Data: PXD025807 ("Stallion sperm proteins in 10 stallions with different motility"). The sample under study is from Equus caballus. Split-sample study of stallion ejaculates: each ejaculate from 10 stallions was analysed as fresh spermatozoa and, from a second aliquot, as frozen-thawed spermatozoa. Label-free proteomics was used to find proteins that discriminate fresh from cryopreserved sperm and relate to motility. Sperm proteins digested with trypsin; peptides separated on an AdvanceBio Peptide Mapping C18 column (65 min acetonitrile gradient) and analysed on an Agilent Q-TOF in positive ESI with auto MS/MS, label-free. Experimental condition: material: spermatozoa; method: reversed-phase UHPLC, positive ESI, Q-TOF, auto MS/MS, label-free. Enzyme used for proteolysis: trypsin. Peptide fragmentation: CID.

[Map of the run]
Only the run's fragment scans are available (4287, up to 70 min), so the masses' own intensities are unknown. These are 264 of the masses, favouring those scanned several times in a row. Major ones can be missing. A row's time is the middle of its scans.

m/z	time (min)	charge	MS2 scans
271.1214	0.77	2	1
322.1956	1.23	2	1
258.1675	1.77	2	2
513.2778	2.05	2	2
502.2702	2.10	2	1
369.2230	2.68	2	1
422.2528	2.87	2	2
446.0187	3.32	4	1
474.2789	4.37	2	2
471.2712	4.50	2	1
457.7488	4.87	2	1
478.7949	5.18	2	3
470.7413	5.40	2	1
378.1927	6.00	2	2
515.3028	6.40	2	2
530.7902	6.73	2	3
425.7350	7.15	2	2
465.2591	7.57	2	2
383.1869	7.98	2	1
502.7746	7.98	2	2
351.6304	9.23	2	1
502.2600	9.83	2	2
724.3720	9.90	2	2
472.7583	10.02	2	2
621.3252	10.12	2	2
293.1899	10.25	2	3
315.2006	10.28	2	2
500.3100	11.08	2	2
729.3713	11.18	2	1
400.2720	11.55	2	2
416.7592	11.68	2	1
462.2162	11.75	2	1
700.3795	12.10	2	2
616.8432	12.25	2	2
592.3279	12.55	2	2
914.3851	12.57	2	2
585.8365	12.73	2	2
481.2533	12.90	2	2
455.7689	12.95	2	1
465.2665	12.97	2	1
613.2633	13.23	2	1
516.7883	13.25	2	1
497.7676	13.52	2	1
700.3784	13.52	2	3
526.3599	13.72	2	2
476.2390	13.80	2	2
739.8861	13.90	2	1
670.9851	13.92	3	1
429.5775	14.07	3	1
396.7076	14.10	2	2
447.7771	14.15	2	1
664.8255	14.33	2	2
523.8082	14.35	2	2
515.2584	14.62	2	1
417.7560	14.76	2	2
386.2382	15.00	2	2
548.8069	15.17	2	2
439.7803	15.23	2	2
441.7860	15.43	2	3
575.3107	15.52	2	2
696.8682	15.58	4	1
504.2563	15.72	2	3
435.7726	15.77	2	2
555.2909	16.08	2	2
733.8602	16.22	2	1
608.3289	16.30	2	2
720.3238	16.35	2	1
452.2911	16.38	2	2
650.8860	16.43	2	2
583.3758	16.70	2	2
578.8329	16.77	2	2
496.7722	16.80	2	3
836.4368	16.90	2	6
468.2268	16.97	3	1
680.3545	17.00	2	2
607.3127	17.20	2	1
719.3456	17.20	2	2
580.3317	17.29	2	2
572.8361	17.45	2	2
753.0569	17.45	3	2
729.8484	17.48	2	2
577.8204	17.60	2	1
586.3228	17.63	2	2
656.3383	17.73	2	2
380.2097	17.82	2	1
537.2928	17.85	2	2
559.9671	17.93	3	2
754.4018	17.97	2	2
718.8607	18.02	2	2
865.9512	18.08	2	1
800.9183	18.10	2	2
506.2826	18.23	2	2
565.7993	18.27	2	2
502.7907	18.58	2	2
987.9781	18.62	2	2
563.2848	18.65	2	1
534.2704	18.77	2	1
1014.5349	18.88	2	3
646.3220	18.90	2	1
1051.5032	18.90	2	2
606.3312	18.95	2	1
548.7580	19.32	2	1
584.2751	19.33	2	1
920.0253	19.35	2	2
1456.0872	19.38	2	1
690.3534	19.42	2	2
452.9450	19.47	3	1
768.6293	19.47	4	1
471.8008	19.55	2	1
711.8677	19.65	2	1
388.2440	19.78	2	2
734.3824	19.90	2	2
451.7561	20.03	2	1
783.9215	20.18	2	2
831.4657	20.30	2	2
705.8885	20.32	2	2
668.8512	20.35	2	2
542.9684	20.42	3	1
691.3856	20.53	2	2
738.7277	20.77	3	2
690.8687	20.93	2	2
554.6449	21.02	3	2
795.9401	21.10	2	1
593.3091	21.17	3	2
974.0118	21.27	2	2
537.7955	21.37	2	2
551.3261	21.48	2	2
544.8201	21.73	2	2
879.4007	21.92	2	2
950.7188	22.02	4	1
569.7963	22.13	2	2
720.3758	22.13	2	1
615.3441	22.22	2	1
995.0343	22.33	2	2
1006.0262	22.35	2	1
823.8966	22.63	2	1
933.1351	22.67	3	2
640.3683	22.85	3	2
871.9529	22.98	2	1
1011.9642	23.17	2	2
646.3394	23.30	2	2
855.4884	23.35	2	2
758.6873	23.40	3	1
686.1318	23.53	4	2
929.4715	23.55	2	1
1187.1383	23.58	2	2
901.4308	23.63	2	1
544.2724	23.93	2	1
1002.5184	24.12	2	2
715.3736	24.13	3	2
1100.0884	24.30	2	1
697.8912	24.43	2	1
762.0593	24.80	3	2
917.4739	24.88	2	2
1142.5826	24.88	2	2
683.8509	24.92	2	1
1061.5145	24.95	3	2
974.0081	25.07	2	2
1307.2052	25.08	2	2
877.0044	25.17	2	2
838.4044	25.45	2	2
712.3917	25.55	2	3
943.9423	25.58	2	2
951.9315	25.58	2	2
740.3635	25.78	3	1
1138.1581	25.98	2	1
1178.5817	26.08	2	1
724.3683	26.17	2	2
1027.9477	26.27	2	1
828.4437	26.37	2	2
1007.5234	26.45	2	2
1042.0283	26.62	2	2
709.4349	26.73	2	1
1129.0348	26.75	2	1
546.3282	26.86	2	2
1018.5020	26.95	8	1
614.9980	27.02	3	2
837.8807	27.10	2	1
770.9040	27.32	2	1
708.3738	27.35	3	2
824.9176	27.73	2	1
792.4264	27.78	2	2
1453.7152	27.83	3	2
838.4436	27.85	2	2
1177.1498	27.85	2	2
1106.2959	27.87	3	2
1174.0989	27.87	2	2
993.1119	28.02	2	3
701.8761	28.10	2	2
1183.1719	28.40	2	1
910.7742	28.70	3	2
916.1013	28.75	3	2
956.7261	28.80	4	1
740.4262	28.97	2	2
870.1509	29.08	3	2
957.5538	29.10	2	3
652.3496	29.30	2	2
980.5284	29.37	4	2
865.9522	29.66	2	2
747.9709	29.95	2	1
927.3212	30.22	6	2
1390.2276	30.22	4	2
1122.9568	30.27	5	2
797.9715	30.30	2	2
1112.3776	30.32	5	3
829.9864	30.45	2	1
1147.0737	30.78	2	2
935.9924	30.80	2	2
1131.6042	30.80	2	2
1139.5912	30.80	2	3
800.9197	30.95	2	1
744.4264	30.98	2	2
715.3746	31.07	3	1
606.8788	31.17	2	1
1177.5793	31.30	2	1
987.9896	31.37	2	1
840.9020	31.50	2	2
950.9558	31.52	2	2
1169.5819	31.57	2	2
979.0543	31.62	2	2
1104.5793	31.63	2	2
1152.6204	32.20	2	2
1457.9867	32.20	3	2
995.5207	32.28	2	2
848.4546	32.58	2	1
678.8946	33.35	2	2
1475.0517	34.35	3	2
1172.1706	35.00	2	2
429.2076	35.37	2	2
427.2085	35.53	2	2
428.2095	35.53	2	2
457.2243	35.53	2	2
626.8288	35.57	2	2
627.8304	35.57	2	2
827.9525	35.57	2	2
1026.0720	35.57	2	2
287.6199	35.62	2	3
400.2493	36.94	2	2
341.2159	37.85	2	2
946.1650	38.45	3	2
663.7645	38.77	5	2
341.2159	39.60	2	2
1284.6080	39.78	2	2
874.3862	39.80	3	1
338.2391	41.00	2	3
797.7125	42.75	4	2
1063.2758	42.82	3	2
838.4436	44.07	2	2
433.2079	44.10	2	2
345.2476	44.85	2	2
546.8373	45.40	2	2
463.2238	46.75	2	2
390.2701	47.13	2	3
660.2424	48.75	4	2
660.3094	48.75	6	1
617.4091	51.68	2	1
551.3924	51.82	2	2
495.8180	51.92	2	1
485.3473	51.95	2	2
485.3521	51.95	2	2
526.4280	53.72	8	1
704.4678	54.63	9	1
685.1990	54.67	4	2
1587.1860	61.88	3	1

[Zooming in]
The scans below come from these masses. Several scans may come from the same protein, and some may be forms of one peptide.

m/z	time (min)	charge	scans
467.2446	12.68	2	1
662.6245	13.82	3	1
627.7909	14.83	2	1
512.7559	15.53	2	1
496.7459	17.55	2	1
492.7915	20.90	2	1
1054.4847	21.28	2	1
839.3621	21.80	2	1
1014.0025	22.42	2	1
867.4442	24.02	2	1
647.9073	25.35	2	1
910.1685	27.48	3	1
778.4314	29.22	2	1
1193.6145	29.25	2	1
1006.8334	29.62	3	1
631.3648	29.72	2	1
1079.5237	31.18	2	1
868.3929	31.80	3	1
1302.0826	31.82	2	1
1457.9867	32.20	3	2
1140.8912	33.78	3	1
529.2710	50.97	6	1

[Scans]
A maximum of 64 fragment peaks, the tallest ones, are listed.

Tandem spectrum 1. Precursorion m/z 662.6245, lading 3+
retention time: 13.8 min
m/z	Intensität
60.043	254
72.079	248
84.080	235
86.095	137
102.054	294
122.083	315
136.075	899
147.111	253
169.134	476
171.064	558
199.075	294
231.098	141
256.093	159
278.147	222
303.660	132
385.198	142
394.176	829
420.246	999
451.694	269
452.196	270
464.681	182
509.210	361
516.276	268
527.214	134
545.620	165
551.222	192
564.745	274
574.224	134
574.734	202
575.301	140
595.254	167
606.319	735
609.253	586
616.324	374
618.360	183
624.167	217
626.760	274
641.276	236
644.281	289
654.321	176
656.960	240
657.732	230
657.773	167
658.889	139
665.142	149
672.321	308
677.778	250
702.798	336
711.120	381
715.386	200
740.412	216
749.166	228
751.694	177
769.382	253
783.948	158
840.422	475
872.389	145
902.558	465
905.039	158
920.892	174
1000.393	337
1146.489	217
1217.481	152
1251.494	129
Assignment: KREEEDDDEAYWSSVK, firm, 99%
Fragment ions: 147.111 [y(1)], 420.246 [y(4)], 606.319 [y(5)], 303.660 [y(5)++], 769.382 [y(6)], 385.198 [y(6)++], 840.422 [y(7)], 657.773 [y(11)++], 672.321 [b(5)], 394.176 [b(6)++], 451.694 [b(7)++], 509.210 [b(8)++], 1217.481 [b(10)], 609.253 [b(10)++], 920.892 [y(15)-NH3++], 654.321 [b(5)-H2O], 1000.393 [b(8)-NH3], 656.960 [precursor-NH3+++], 60.043 [imm(S)], 72.079 [imm(V)], 84.080 [imm(K-NH3)], 102.054 [imm(E)], 136.075 [imm(Y)], 452.196 [b(7)++ 13C]

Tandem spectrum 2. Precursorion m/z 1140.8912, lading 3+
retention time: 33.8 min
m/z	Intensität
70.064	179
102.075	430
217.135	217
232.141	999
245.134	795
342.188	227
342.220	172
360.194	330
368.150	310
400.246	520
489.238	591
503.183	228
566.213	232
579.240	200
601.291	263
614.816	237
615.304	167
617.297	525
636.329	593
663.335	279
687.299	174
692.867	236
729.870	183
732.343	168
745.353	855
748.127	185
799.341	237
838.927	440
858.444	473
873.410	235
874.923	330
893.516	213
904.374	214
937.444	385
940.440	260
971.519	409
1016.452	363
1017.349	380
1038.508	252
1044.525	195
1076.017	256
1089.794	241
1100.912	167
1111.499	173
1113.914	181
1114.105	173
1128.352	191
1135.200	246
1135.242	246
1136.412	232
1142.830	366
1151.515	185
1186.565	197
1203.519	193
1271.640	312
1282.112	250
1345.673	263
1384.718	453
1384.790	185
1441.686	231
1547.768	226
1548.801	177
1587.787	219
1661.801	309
Assignment: MIIDQMQALQVLYEASQTEQELLQQEQGR, firm, 99%
Fragment ions: 232.141 [y(2)], 360.194 [y(3)], 489.238 [y(4)], 617.297 [y(5)], 745.353 [y(6)], 858.444 [y(7)], 971.519 [y(8)], 614.816 [y(10)++], 729.870 [y(12)++], 937.444 [y(16)++], 245.134 [b(2)], 601.291 [b(5)], 732.343 [b(6)], 1044.525 [b(9)], 1271.640 [b(11)], 1384.718 [b(12)], 1547.768 [b(13)], 342.188 [y(3)-H2O], 1441.686 [y(12)-NH3], 217.135 [a(2)], 1135.242 [precursor-NH3+++]

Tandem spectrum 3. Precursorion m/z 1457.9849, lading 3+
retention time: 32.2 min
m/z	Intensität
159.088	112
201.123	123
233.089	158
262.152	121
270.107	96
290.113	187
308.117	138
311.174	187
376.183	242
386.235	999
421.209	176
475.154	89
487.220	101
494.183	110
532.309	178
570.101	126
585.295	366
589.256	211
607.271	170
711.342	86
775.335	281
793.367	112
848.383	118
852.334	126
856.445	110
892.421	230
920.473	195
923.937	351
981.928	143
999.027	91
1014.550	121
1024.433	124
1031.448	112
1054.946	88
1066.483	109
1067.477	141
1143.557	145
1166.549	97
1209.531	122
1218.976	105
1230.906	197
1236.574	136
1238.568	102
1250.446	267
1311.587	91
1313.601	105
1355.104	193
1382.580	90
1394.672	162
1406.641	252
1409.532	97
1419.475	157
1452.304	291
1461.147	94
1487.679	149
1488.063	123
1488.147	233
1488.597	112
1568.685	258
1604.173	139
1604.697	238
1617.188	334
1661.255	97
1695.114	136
Assignment: GYSLADWVC[Carbamidomethyl]LAYYTSGFNTAAVDHEADGSTNN[Deamidated]GIFQVNSR, tentative, 55% / GYSLADWVC[Carbamidomethyl]LAYYTSGFNTAAVDHEADGSTNNGIFQVN[Deamidated]SR, speculative, 15% / GYSLADWVC[Carbamidomethyl]LAYYTSGFNTAAVDHEADGSTN[Deamidated]NGIFQVNSR, speculative, 10% / GYSLADWVC[Carbamidomethyl]LAYYTSGFNTAAVDHEADGSTNNGIFQ[Deamidated]VNSR, speculative, 5%
Fragment ions under the best match: 262.152 [y(2)], 1394.672 [y(13)], 923.937 [y(17)++], 1066.483 [y(20)++], 1209.531 [y(23)++], 1311.587 [y(25)++], 1355.104 [y(26)++], 1568.685 [y(29)++], 421.209 [b(4)], 607.271 [b(6)], 793.367 [b(7)], 892.421 [b(8)], 1236.574 [b(11)], 290.113 [b(3)-H2O], 589.256 [b(6)-H2O], 775.335 [b(7)-H2O], 1452.304 [precursor-NH3+++]

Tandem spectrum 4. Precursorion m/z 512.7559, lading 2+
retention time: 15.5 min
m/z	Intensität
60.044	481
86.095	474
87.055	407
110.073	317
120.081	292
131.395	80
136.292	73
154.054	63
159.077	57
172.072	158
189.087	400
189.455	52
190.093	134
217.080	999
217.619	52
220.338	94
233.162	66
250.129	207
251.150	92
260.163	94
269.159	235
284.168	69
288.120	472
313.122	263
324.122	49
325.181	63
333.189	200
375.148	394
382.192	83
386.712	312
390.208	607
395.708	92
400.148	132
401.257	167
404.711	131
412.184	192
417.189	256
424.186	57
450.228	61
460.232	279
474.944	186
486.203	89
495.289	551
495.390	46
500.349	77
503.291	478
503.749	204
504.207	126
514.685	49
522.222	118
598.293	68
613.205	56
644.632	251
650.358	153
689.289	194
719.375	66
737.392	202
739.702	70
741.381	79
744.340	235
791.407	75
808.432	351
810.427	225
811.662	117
Assignment: SEASFLGTGR, firm, 99%
Fragment ions: 333.189 [y(3)], 390.208 [y(4)], 503.291 [y(5)], 650.358 [y(6)], 737.392 [y(7)], 808.432 [y(8)], 217.080 [b(2)], 288.120 [b(3)], 375.148 [b(4)], 522.222 [b(5)], 719.375 [y(7)-H2O], 791.407 [y(8)-NH3], 395.708 [y(8)-H2O++], 460.232 [y(9)-H2O++], 504.207 [b(5)-H2O], 60.044 [a(1)], 189.087 [a(2)], 503.749 [precursor-H2O++], 159.077 [int. AS], 86.095 [imm(L/I)], 120.081 [imm(F)]

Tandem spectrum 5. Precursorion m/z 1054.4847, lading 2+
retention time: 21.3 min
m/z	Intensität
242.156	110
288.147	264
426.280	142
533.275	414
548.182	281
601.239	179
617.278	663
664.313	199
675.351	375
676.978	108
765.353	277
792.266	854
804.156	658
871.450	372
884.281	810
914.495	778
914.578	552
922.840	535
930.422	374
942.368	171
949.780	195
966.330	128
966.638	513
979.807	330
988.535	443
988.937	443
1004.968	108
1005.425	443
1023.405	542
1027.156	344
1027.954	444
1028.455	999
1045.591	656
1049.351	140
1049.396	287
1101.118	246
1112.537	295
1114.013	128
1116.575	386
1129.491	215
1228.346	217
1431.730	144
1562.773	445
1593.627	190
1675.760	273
Assignment: GPMMEMN[Deamidated]SIQPVKETTTNV, good, 85%
Fragment ions: 664.313 [y(6)], 988.535 [y(9)], 1116.575 [y(10)], 1431.730 [y(13)], 1562.773 [y(14)], 792.266 [b(7)], 930.422 [b(17)-NH3++]

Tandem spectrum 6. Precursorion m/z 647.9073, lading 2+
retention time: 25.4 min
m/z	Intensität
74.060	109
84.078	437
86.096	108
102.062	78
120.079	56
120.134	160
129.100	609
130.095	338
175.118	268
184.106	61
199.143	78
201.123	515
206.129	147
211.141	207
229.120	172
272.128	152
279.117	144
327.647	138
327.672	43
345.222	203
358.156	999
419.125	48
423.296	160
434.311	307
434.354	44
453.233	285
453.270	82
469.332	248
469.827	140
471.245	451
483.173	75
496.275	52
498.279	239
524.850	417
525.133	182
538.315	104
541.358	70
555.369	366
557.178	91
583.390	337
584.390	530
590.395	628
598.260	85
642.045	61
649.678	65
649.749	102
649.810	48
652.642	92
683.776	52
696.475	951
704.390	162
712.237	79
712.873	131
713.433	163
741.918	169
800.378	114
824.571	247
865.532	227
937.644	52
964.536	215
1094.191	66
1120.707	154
Assignment: DLEIKIPIVVR, firm, 99%
Fragment ions: 175.118 [y(1)], 583.390 [y(5)], 696.475 [y(6)], 824.571 [y(7)], 937.644 [y(8)], 469.332 [y(8)++], 590.395 [y(10)++], 229.120 [b(2)], 358.156 [b(3)], 471.245 [b(4)], 1120.707 [b(10)], 524.850 [y(9)-H2O++], 453.233 [b(4)-H2O], 453.270 [b(8)-NH3++], 201.123 [a(2)], 199.143 [int. VV], 423.296 [int. IPIV], 86.096 [imm(L/I)]

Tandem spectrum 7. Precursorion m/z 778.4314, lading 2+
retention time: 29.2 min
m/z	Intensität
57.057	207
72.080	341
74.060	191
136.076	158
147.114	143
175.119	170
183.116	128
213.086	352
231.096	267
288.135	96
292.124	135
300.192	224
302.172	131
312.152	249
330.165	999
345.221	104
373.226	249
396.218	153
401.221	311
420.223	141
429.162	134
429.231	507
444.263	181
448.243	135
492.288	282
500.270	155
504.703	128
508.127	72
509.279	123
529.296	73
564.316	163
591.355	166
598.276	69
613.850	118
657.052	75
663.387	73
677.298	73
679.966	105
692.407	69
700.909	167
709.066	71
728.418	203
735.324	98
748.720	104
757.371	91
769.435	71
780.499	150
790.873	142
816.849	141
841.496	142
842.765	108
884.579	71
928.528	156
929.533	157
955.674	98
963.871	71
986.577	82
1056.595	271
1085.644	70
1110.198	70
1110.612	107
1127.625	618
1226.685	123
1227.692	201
Assignment: [Acetyl]-STVVAQSLHVFGLR, firm, 99%
Fragment ions: 175.119 [y(1)], 345.221 [y(3)], 492.288 [y(4)], 591.355 [y(5)], 728.418 [y(6)], 841.496 [y(7)], 928.528 [y(8)], 1056.595 [y(9)], 1127.625 [y(10)], 564.316 [y(10)++], 1226.685 [y(11)], 613.850 [y(11)++], 663.387 [y(12)++], 231.096 [b(2)], 330.165 [b(3)], 429.231 [b(4)], 500.270 [b(5)], 1110.612 [y(10)-NH3], 213.086 [b(2)-H2O], 312.152 [b(3)-H2O], 302.172 [a(3)], 769.435 [precursor-H2O++], 300.192 [int. TVV], 72.080 [imm(V)], 74.060 [imm(T)], 929.533 [y(8) 13C]

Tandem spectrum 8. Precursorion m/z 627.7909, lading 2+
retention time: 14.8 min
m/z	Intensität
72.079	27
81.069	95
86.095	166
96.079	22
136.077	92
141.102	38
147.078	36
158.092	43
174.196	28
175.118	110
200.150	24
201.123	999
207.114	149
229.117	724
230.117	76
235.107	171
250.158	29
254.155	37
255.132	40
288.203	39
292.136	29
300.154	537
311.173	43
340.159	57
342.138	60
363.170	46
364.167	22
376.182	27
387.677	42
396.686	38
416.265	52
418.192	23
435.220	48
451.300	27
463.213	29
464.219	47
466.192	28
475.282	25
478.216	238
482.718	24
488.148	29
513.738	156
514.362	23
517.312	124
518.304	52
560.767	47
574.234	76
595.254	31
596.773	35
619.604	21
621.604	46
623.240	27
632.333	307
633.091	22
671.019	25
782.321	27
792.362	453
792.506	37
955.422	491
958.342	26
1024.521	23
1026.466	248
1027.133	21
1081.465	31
Assignment: DIAYC[Carbamidomethyl]DTQLR, firm, 99%
Fragment ions: 175.118 [y(1)], 288.203 [y(2)], 416.265 [y(3)], 517.312 [y(4)], 632.333 [y(5)], 792.362 [y(6)], 396.686 [y(6)++], 955.422 [y(7)], 478.216 [y(7)++], 1026.466 [y(8)], 513.738 [y(8)++], 229.117 [b(2)], 300.154 [b(3)], 463.213 [b(4)], 623.240 [b(5)], 158.092 [y(1)-NH3], 387.677 [y(6)-H2O++], 201.123 [a(2)], 435.220 [a(4)], 595.254 [a(5)], 235.107 [int. AY], 86.095 [imm(L/I)], 136.077 [imm(Y)]

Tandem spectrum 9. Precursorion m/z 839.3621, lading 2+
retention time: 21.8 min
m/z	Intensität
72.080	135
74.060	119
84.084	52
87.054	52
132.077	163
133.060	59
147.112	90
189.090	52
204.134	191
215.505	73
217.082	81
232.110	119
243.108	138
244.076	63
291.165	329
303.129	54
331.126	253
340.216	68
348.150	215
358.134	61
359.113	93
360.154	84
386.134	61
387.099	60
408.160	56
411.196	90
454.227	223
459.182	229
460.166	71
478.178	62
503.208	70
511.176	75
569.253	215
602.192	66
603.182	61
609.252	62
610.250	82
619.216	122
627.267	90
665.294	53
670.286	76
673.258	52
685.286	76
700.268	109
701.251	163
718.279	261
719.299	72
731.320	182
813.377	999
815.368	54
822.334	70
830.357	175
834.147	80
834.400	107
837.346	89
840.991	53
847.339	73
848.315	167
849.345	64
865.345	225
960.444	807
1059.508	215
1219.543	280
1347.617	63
Assignment: no reliable match

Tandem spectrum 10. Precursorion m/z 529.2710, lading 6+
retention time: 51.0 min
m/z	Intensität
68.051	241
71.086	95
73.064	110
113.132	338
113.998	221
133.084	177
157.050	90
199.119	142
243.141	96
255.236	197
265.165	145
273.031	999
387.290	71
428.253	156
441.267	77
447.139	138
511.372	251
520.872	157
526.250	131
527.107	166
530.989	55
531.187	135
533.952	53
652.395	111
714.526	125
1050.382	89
Assignment: unknown

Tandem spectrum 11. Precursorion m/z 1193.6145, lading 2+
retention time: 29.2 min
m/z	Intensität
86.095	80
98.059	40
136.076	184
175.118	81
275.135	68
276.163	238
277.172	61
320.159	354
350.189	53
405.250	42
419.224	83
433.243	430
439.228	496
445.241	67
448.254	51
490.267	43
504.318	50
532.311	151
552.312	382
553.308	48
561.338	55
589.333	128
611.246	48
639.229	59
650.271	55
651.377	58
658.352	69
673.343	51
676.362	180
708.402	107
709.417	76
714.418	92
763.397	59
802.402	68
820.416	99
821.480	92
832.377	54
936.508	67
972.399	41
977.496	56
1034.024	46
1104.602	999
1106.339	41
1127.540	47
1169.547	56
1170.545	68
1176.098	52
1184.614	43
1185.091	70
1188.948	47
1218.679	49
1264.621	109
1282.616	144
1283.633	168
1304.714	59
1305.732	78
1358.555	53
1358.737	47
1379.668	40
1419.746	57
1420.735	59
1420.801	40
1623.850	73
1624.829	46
Assignment: GVYIVGSSGFDSIPADLGVIYTR, firm, 99%
Fragment ions: 175.118 [y(1)], 276.163 [y(2)], 439.228 [y(3)], 552.312 [y(4)], 651.377 [y(5)], 708.402 [y(6)], 821.480 [y(7)], 936.508 [y(8)], 1104.602 [y(10)], 1304.714 [y(12)], 1419.746 [y(13)], 1623.850 [y(15)], 977.496 [y(19)++], 1034.024 [y(20)++], 320.159 [b(3)], 433.243 [b(4)], 532.311 [b(5)], 589.333 [b(6)], 676.362 [b(7)], 763.397 [b(8)], 820.416 [b(9)], 1169.547 [b(12)], 1282.616 [b(13)], 1379.668 [b(14)], 658.352 [b(7)-H2O], 802.402 [b(9)-H2O], 1264.621 [b(13)-H2O], 405.250 [a(4)], 504.318 [a(5)], 561.338 [a(6)], 1184.614 [precursor-H2O++], 1185.091 [precursor-NH3++], 86.095 [imm(L/I)], 136.076 [imm(Y)], 1170.545 [b(12) 13C]

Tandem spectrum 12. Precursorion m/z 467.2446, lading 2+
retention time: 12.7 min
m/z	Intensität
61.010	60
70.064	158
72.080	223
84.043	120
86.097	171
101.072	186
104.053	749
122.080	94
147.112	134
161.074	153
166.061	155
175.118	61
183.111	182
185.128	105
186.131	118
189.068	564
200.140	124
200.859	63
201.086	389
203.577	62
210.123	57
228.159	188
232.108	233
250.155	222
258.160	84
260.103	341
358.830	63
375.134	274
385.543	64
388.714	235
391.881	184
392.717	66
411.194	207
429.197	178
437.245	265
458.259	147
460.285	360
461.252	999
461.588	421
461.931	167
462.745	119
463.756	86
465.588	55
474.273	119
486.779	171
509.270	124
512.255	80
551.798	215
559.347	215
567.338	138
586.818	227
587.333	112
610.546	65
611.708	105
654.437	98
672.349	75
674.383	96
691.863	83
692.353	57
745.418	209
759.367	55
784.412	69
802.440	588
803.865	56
Assignment: MGADVSVVR, firm, 99%
Fragment ions: 175.118 [y(1)], 460.285 [y(4)], 559.347 [y(5)], 674.383 [y(6)], 745.418 [y(7)], 802.440 [y(8)], 189.068 [b(2)], 260.103 [b(3)], 375.134 [b(4)], 759.367 [b(8)], 392.717 [y(8)-H2O++], 161.074 [a(2)], 232.108 [a(3)], 72.080 [imm(V)], 104.053 [imm(M)]

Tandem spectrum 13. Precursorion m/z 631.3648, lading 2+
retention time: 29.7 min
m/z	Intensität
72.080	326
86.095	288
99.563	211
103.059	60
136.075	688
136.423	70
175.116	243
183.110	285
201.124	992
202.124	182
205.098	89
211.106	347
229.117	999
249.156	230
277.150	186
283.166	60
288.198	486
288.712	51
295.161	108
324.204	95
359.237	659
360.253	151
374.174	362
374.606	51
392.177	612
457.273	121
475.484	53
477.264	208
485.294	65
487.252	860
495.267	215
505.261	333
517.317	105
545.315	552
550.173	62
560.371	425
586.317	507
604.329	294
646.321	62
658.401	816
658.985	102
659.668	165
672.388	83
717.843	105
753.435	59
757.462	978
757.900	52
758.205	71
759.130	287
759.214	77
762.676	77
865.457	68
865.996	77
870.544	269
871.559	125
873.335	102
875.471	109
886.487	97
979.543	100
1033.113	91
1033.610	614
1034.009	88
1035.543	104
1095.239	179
Assignment: EVYLVLWAIR, firm, 99%
Fragment ions: 175.116 [y(1)], 288.198 [y(2)], 359.237 [y(3)], 545.315 [y(4)], 658.401 [y(5)], 757.462 [y(6)], 870.544 [y(7)], 1033.610 [y(8)], 517.317 [y(8)++], 229.117 [b(2)], 392.177 [b(3)], 505.261 [b(4)], 604.329 [b(5)], 211.106 [b(2)-H2O], 374.174 [b(3)-H2O], 487.252 [b(4)-H2O], 586.317 [b(5)-H2O], 201.124 [a(2)], 477.264 [a(4)], 249.156 [int. YL-CO], 277.150 [int. YL], 72.080 [imm(V)], 86.095 [imm(L/I)], 136.075 [imm(Y)]

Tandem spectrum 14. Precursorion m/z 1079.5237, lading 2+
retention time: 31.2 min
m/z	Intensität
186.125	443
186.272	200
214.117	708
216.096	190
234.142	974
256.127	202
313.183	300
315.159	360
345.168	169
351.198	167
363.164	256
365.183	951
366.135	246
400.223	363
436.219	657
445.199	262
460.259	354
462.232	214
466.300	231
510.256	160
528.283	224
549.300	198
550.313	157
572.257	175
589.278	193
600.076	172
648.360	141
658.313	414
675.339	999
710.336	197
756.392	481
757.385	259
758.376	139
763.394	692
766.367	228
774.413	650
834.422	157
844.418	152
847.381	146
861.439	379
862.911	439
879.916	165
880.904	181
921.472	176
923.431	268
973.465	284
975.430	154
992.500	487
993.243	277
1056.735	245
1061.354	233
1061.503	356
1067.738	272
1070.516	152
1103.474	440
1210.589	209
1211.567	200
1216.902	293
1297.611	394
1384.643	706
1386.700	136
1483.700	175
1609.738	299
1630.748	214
Assignment: NVVSQFVSSMSASADVLAMSK, firm, 99%
Fragment ions: 234.142 [y(2)], 365.183 [y(3)], 436.219 [y(4)], 549.300 [y(5)], 648.360 [y(6)], 763.394 [y(7)], 834.422 [y(8)], 921.472 [y(9)], 992.500 [y(10)], 1210.589 [y(12)], 1297.611 [y(13)], 1384.643 [y(14)], 1483.700 [y(15)], 1630.748 [y(16)], 879.916 [y(17)++], 923.431 [y(18)++], 214.117 [b(2)], 313.183 [b(3)], 400.223 [b(4)], 528.283 [b(5)], 675.339 [b(6)], 774.413 [b(7)], 861.439 [b(8)], 1609.738 [b(16)], 510.256 [b(5)-H2O], 658.313 [b(6)-NH3], 756.392 [b(7)-H2O], 757.385 [b(7)-NH3], 844.418 [b(8)-NH3], 1061.503 [b(10)-H2O], 186.125 [a(2)], 1070.516 [precursor-H2O++], 216.096 [int. SQ], 363.164 [int. SQF], 462.232 [int. VSQF]

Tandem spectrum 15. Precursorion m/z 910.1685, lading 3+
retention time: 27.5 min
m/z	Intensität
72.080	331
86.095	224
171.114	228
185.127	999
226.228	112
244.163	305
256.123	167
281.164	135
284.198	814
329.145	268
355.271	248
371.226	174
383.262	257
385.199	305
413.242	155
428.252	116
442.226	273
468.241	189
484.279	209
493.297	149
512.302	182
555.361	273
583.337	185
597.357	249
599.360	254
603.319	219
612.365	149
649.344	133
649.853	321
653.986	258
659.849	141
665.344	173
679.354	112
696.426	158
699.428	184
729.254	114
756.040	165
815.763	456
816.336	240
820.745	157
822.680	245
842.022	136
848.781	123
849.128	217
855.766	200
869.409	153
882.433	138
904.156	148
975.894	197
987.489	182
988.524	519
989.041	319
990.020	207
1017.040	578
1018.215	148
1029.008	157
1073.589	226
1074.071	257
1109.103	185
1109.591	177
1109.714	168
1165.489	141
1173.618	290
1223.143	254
Assignment: LAVVEALGPMSHLLPSEKLEEQLPK, good, 90%
Fragment ions: 244.163 [y(2)], 649.344 [y(11)++], 988.524 [y(17)++], 1017.040 [y(18)++], 1073.589 [y(19)++], 1109.103 [y(20)++], 1173.618 [y(21)++], 1223.143 [y(22)++], 185.127 [b(2)], 284.198 [b(3)], 383.262 [b(4)], 512.302 [b(5)], 583.337 [b(6)], 696.426 [b(7)], 603.319 [b(12)++], 659.849 [b(13)++], 484.279 [y(8)-NH3++], 355.271 [a(4)], 904.156 [precursor-H2O+++], 371.226 [int. EKL], 442.226 [int. PSEK], 468.241 [int. EQLP], 679.354 [int. PMSHLL], 72.080 [imm(V)], 86.095 [imm(L/I)]

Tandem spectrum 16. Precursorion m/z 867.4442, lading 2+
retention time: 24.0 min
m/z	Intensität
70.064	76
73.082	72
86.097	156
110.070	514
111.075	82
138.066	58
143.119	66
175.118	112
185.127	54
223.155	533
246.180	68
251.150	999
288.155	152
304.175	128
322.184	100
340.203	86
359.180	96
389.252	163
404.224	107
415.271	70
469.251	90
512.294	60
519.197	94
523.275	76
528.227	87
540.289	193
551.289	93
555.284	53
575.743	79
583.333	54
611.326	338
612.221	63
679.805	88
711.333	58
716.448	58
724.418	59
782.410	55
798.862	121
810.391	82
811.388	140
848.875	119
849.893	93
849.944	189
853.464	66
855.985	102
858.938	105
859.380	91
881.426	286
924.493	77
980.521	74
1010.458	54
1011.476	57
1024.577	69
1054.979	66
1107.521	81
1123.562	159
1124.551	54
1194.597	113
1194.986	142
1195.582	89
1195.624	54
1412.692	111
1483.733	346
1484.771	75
Assignment: HIAFAALEAVC[Carbamidomethyl]FQTR, firm, 99%
Fragment ions: 175.118 [y(1)], 404.224 [y(3)], 551.289 [y(4)], 711.333 [y(5)], 810.391 [y(6)], 881.426 [y(7)], 1010.458 [y(8)], 1123.562 [y(9)], 1194.597 [y(10)], 1412.692 [y(12)], 1483.733 [y(13)], 251.150 [b(2)], 322.184 [b(3)], 469.251 [b(4)], 540.289 [b(5)], 611.326 [b(6)], 724.418 [b(7)], 853.464 [b(8)], 924.493 [b(9)], 512.294 [b(10)++], 304.175 [b(3)-H2O], 223.155 [a(2)], 583.333 [a(6)], 858.938 [precursor-NH3++], 185.127 [int. IA], 86.097 [imm(L/I)], 110.070 [imm(H)]

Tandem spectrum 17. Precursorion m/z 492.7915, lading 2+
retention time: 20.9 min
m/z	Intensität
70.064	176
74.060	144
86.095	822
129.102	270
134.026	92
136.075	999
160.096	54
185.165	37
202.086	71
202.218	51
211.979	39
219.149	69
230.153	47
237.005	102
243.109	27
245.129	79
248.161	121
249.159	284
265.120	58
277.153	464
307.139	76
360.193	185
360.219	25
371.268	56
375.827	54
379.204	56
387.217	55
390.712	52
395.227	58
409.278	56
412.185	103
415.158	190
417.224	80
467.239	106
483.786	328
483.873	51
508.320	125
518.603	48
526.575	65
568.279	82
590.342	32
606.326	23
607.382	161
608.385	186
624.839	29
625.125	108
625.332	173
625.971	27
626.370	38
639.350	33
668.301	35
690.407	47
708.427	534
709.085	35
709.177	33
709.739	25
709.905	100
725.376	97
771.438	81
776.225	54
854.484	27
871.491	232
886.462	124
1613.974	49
Assignment: LYTVIFTK, firm, 99%
Fragment ions: 248.161 [y(2)], 395.227 [y(3)], 508.320 [y(4)], 607.382 [y(5)], 708.427 [y(6)], 871.491 [y(7)], 277.153 [b(2)], 129.102 [y(1)-H2O], 230.153 [y(2)-H2O], 690.407 [y(6)-H2O], 360.193 [b(3)-H2O], 249.159 [a(2)], 483.786 [precursor-H2O++], 74.060 [imm(T)], 86.095 [imm(L/I)], 136.075 [imm(Y)]

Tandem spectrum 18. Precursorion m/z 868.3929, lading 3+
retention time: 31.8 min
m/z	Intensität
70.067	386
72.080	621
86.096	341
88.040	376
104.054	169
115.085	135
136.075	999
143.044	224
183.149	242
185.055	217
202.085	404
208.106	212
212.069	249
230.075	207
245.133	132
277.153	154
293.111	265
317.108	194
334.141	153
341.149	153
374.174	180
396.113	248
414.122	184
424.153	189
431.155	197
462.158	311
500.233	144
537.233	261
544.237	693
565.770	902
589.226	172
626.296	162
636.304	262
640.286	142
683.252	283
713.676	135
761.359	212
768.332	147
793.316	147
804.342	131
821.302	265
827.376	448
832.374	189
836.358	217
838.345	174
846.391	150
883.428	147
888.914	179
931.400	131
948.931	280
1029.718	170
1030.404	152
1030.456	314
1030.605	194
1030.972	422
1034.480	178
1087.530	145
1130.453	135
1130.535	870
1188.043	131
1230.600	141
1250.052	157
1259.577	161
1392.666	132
Assignment: DNSNLYMIMEYVPGGEMFSHLR, good, 90%
Fragment ions: 1130.535 [y(10)], 565.770 [y(10)++], 1392.666 [y(12)], 761.359 [y(13)++], 883.428 [y(15)++], 948.931 [y(16)++], 1030.456 [y(17)++], 230.075 [b(2)], 317.108 [b(3)], 431.155 [b(4)], 544.237 [b(5)], 838.345 [b(7)], 212.069 [b(2)-H2O], 414.122 [b(4)-NH3], 821.302 [b(7)-NH3], 88.040 [a(1)], 202.085 [a(2)], 277.153 [int. LY], 293.111 [int. EY], 374.174 [int. IME], 424.153 [int. MEY], 537.233 [int. IMEY], 70.067 [imm(P)], 72.080 [imm(V)], 86.096 [imm(L/I)], 104.054 [imm(M)], 136.075 [imm(Y)]

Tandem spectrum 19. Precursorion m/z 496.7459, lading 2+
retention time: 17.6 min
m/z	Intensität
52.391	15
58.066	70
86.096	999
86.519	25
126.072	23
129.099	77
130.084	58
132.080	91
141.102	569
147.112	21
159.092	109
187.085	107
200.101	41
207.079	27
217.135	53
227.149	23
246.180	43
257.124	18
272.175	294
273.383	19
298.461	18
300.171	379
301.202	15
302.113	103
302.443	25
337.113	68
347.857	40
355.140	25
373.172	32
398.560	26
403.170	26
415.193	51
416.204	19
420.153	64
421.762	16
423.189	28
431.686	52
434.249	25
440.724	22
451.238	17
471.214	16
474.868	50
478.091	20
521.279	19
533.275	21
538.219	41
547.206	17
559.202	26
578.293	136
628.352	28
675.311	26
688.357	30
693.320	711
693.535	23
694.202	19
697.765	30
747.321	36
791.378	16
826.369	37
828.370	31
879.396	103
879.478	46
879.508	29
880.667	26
Assignment: LWDGSGMVK, firm, 99%
Fragment ions: 147.112 [y(1)], 246.180 [y(2)], 434.249 [y(4)], 521.279 [y(5)], 578.293 [y(6)], 693.320 [y(7)], 879.396 [y(8)], 300.171 [b(2)], 415.193 [b(3)], 747.321 [b(7)], 130.084 [y(1)-NH3], 675.311 [y(7)-H2O], 431.686 [y(8)-NH3++], 828.370 [b(8)-H2O], 272.175 [a(2)], 302.113 [int. WD], 86.096 [imm(L/I)], 159.092 [imm(W)]

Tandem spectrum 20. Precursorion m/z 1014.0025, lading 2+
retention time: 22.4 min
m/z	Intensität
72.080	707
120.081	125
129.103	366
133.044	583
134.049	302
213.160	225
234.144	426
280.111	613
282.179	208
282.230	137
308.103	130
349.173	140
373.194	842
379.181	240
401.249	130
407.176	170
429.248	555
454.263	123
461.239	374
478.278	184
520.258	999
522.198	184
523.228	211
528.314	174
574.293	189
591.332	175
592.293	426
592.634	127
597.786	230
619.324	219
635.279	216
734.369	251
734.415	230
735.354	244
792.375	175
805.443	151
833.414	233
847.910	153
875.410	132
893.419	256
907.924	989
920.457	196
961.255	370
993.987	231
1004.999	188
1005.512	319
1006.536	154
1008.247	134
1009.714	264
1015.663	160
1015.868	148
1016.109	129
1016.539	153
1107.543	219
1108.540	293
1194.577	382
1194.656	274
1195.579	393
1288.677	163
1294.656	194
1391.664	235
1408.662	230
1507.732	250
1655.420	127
Assignment: VIC[Carbamidomethyl]FVDVSTLTAEDKDSK, firm, 99%
Fragment ions: 234.144 [y(2)], 349.173 [y(3)], 592.293 [y(5)], 792.375 [y(7)], 893.419 [y(8)], 1107.543 [y(10)], 1194.577 [y(11)], 597.786 [y(11)++], 1408.662 [y(13)], 1507.732 [y(14)], 907.924 [y(16)++], 213.160 [b(2)], 373.194 [b(3)], 520.258 [b(4)], 619.324 [b(5)], 734.369 [b(6)], 833.414 [b(7)], 920.457 [b(8)], 129.103 [y(1)-H2O], 574.293 [y(5)-H2O], 875.410 [y(8)-H2O], 1391.664 [y(13)-NH3], 1288.677 [b(12)-H2O], 591.332 [a(5)], 1004.999 [precursor-H2O++], 280.111 [int. C[Carbamidomethyl]F-CO], 308.103 [int. C[Carbamidomethyl]F], 407.176 [int. C[Carbamidomethyl]FV], 461.239 [int. FVDV], 522.198 [int. C[Carbamidomethyl]FVD], 72.080 [imm(V)], 120.081 [imm(F)], 133.044 [imm(C(cam))], 1108.540 [y(10) 13C], 1195.579 [y(11) 13C]

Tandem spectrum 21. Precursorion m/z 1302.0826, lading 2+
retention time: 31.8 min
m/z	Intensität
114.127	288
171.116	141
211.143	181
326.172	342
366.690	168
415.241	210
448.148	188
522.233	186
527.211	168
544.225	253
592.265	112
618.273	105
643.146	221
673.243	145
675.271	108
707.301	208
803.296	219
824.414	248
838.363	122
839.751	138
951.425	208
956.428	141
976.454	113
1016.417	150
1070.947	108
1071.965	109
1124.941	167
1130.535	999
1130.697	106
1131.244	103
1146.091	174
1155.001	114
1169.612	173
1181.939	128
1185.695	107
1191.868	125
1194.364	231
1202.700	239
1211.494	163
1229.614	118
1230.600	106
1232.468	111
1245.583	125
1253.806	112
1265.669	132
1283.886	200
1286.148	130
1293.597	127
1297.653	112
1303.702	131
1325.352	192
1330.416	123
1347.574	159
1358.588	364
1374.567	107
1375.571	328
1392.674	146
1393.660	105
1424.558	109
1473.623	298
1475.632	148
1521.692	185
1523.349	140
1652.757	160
The same neutral mass as scan 18, at another charge and at about the same time. Shared peaks include scan 18's b(5), y(10) and y(12).
Assignment: DNSNLYMIMEYVPGGEMFSHLR, good, 90%
Fragment ions: 976.454 [y(8)], 1130.535 [y(10)], 1229.614 [y(11)], 1392.674 [y(12)], 1521.692 [y(13)], 1652.757 [y(14)], 544.225 [b(5)], 707.301 [b(6)], 951.425 [b(8)], 1211.494 [b(10)], 1374.567 [b(11)], 1473.623 [b(12)], 527.211 [b(5)-NH3], 1293.597 [precursor-NH3++], 522.233 [int. NLYM]

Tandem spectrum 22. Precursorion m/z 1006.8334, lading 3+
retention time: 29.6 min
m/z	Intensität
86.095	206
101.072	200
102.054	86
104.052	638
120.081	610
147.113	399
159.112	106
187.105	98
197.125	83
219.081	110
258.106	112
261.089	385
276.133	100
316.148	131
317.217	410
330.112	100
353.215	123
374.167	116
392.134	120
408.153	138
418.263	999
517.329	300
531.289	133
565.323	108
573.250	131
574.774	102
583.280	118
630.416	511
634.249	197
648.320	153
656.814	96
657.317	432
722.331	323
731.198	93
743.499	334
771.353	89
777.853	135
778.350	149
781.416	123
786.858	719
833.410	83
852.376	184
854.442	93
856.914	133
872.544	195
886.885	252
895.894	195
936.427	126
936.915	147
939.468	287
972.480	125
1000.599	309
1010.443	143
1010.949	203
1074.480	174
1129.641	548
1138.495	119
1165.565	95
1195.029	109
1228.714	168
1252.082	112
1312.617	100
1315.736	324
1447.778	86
Assignment: QFAAIHAEAPEFMEMSVEQEILVTGIK, firm, 99%
Fragment ions: 147.113 [y(1)], 317.217 [y(3)], 159.112 [y(3)++], 418.263 [y(4)], 517.329 [y(5)], 630.416 [y(6)], 743.499 [y(7)], 872.544 [y(8)], 1000.599 [y(9)], 1129.641 [y(10)], 565.323 [y(10)++], 1228.714 [y(11)], 1315.736 [y(12)], 276.133 [b(2)], 531.289 [b(5)], 939.468 [b(9)], 1165.565 [b(11)], 583.280 [b(11)++], 1312.617 [b(12)], 656.814 [b(12)++], 722.331 [b(13)++], 786.858 [b(14)++], 852.376 [b(15)++], 895.894 [b(16)++], 1138.495 [b(20)++], 1195.029 [b(21)++], 574.774 [b(11)-NH3++], 777.853 [b(14)-H2O++], 778.350 [b(14)-NH3++], 886.885 [b(16)-H2O++], 936.427 [b(17)-H2O++], 936.915 [b(17)-NH3++], 101.072 [a(1)], 258.106 [int. EQ], 261.089 [int. ME], 316.148 [int. SVE], 374.167 [int. PEF], 634.249 [int. PEFME], 86.095 [imm(L/I)], 102.054 [imm(E)], 104.052 [imm(M)], 120.081 [imm(F)]

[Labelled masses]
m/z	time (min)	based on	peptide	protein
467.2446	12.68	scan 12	MGADVSVVR	SCCPDH
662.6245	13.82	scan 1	KREEEDDDEAYWSSVK	NT5C1B
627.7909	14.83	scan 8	DIAYC[Carbamidomethyl]DTQLR	NT5C1B
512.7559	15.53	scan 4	SEASFLGTGR	ACE
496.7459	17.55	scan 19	LWDGSGMVK	IL4I1
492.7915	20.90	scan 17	LYTVIFTK	AKAP3
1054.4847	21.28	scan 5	GPMMEMN[Deamidated]SIQPVKETTTNV	SLC2A3
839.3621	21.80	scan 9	unlabelled	-
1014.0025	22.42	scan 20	VIC[Carbamidomethyl]FVDVSTLTAEDKDSK	AKAP4
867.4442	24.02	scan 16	HIAFAALEAVC[Carbamidomethyl]FQTR	GK2
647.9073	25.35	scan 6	DLEIKIPIVVR	Succinate-CoA ligase subunit beta (K9K3V9)
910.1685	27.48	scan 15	LAVVEALGPMSHLLPSEKLEEQLPK	MROH1
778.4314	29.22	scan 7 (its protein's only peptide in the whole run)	[Acetyl]-STVVAQSLHVFGLR	CFAP57 (rests on one peptide)
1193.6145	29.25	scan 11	GVYIVGSSGFDSIPADLGVIYTR	SCCPDH
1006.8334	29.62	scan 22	QFAAIHAEAPEFMEMSVEQEILVTGIK	ATP5F1B
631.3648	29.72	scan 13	EVYLVLWAIR	TSC22D4
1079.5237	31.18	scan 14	NVVSQFVSSMSASADVLAMSK	UQCRFS1
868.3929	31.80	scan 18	DNSNLYMIMEYVPGGEMFSHLR	PRKACA
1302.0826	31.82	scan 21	DNSNLYMIMEYVPGGEMFSHLR	PRKACA
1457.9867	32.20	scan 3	GYSLADWVC[Carbamidomethyl]LAYYTSGFNTAAVDHEADGSTNN[Deamidated]GIFQVNSR (site uncertain)	SPACA3
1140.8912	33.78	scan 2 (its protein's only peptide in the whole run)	MIIDQMQALQVLYEASQTEQELLQQEQGR	CCDC136 (rests on one peptide)
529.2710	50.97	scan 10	unlabelled	-

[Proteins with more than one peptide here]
- Scans 1 and 8: 2 peptides of 5'-nucleotidase, cytosolic IB (NT5C1B, F7AJ59). These scans cover residues 267-282 and 449-458 of its 608 residues.
- Scans 11 and 12: 2 peptides of Saccharopine dehydrogenase-like oxidoreductase (SCCPDH, F6VHF2). These scans cover residues 280-302 and 384-392 of its 564 residues.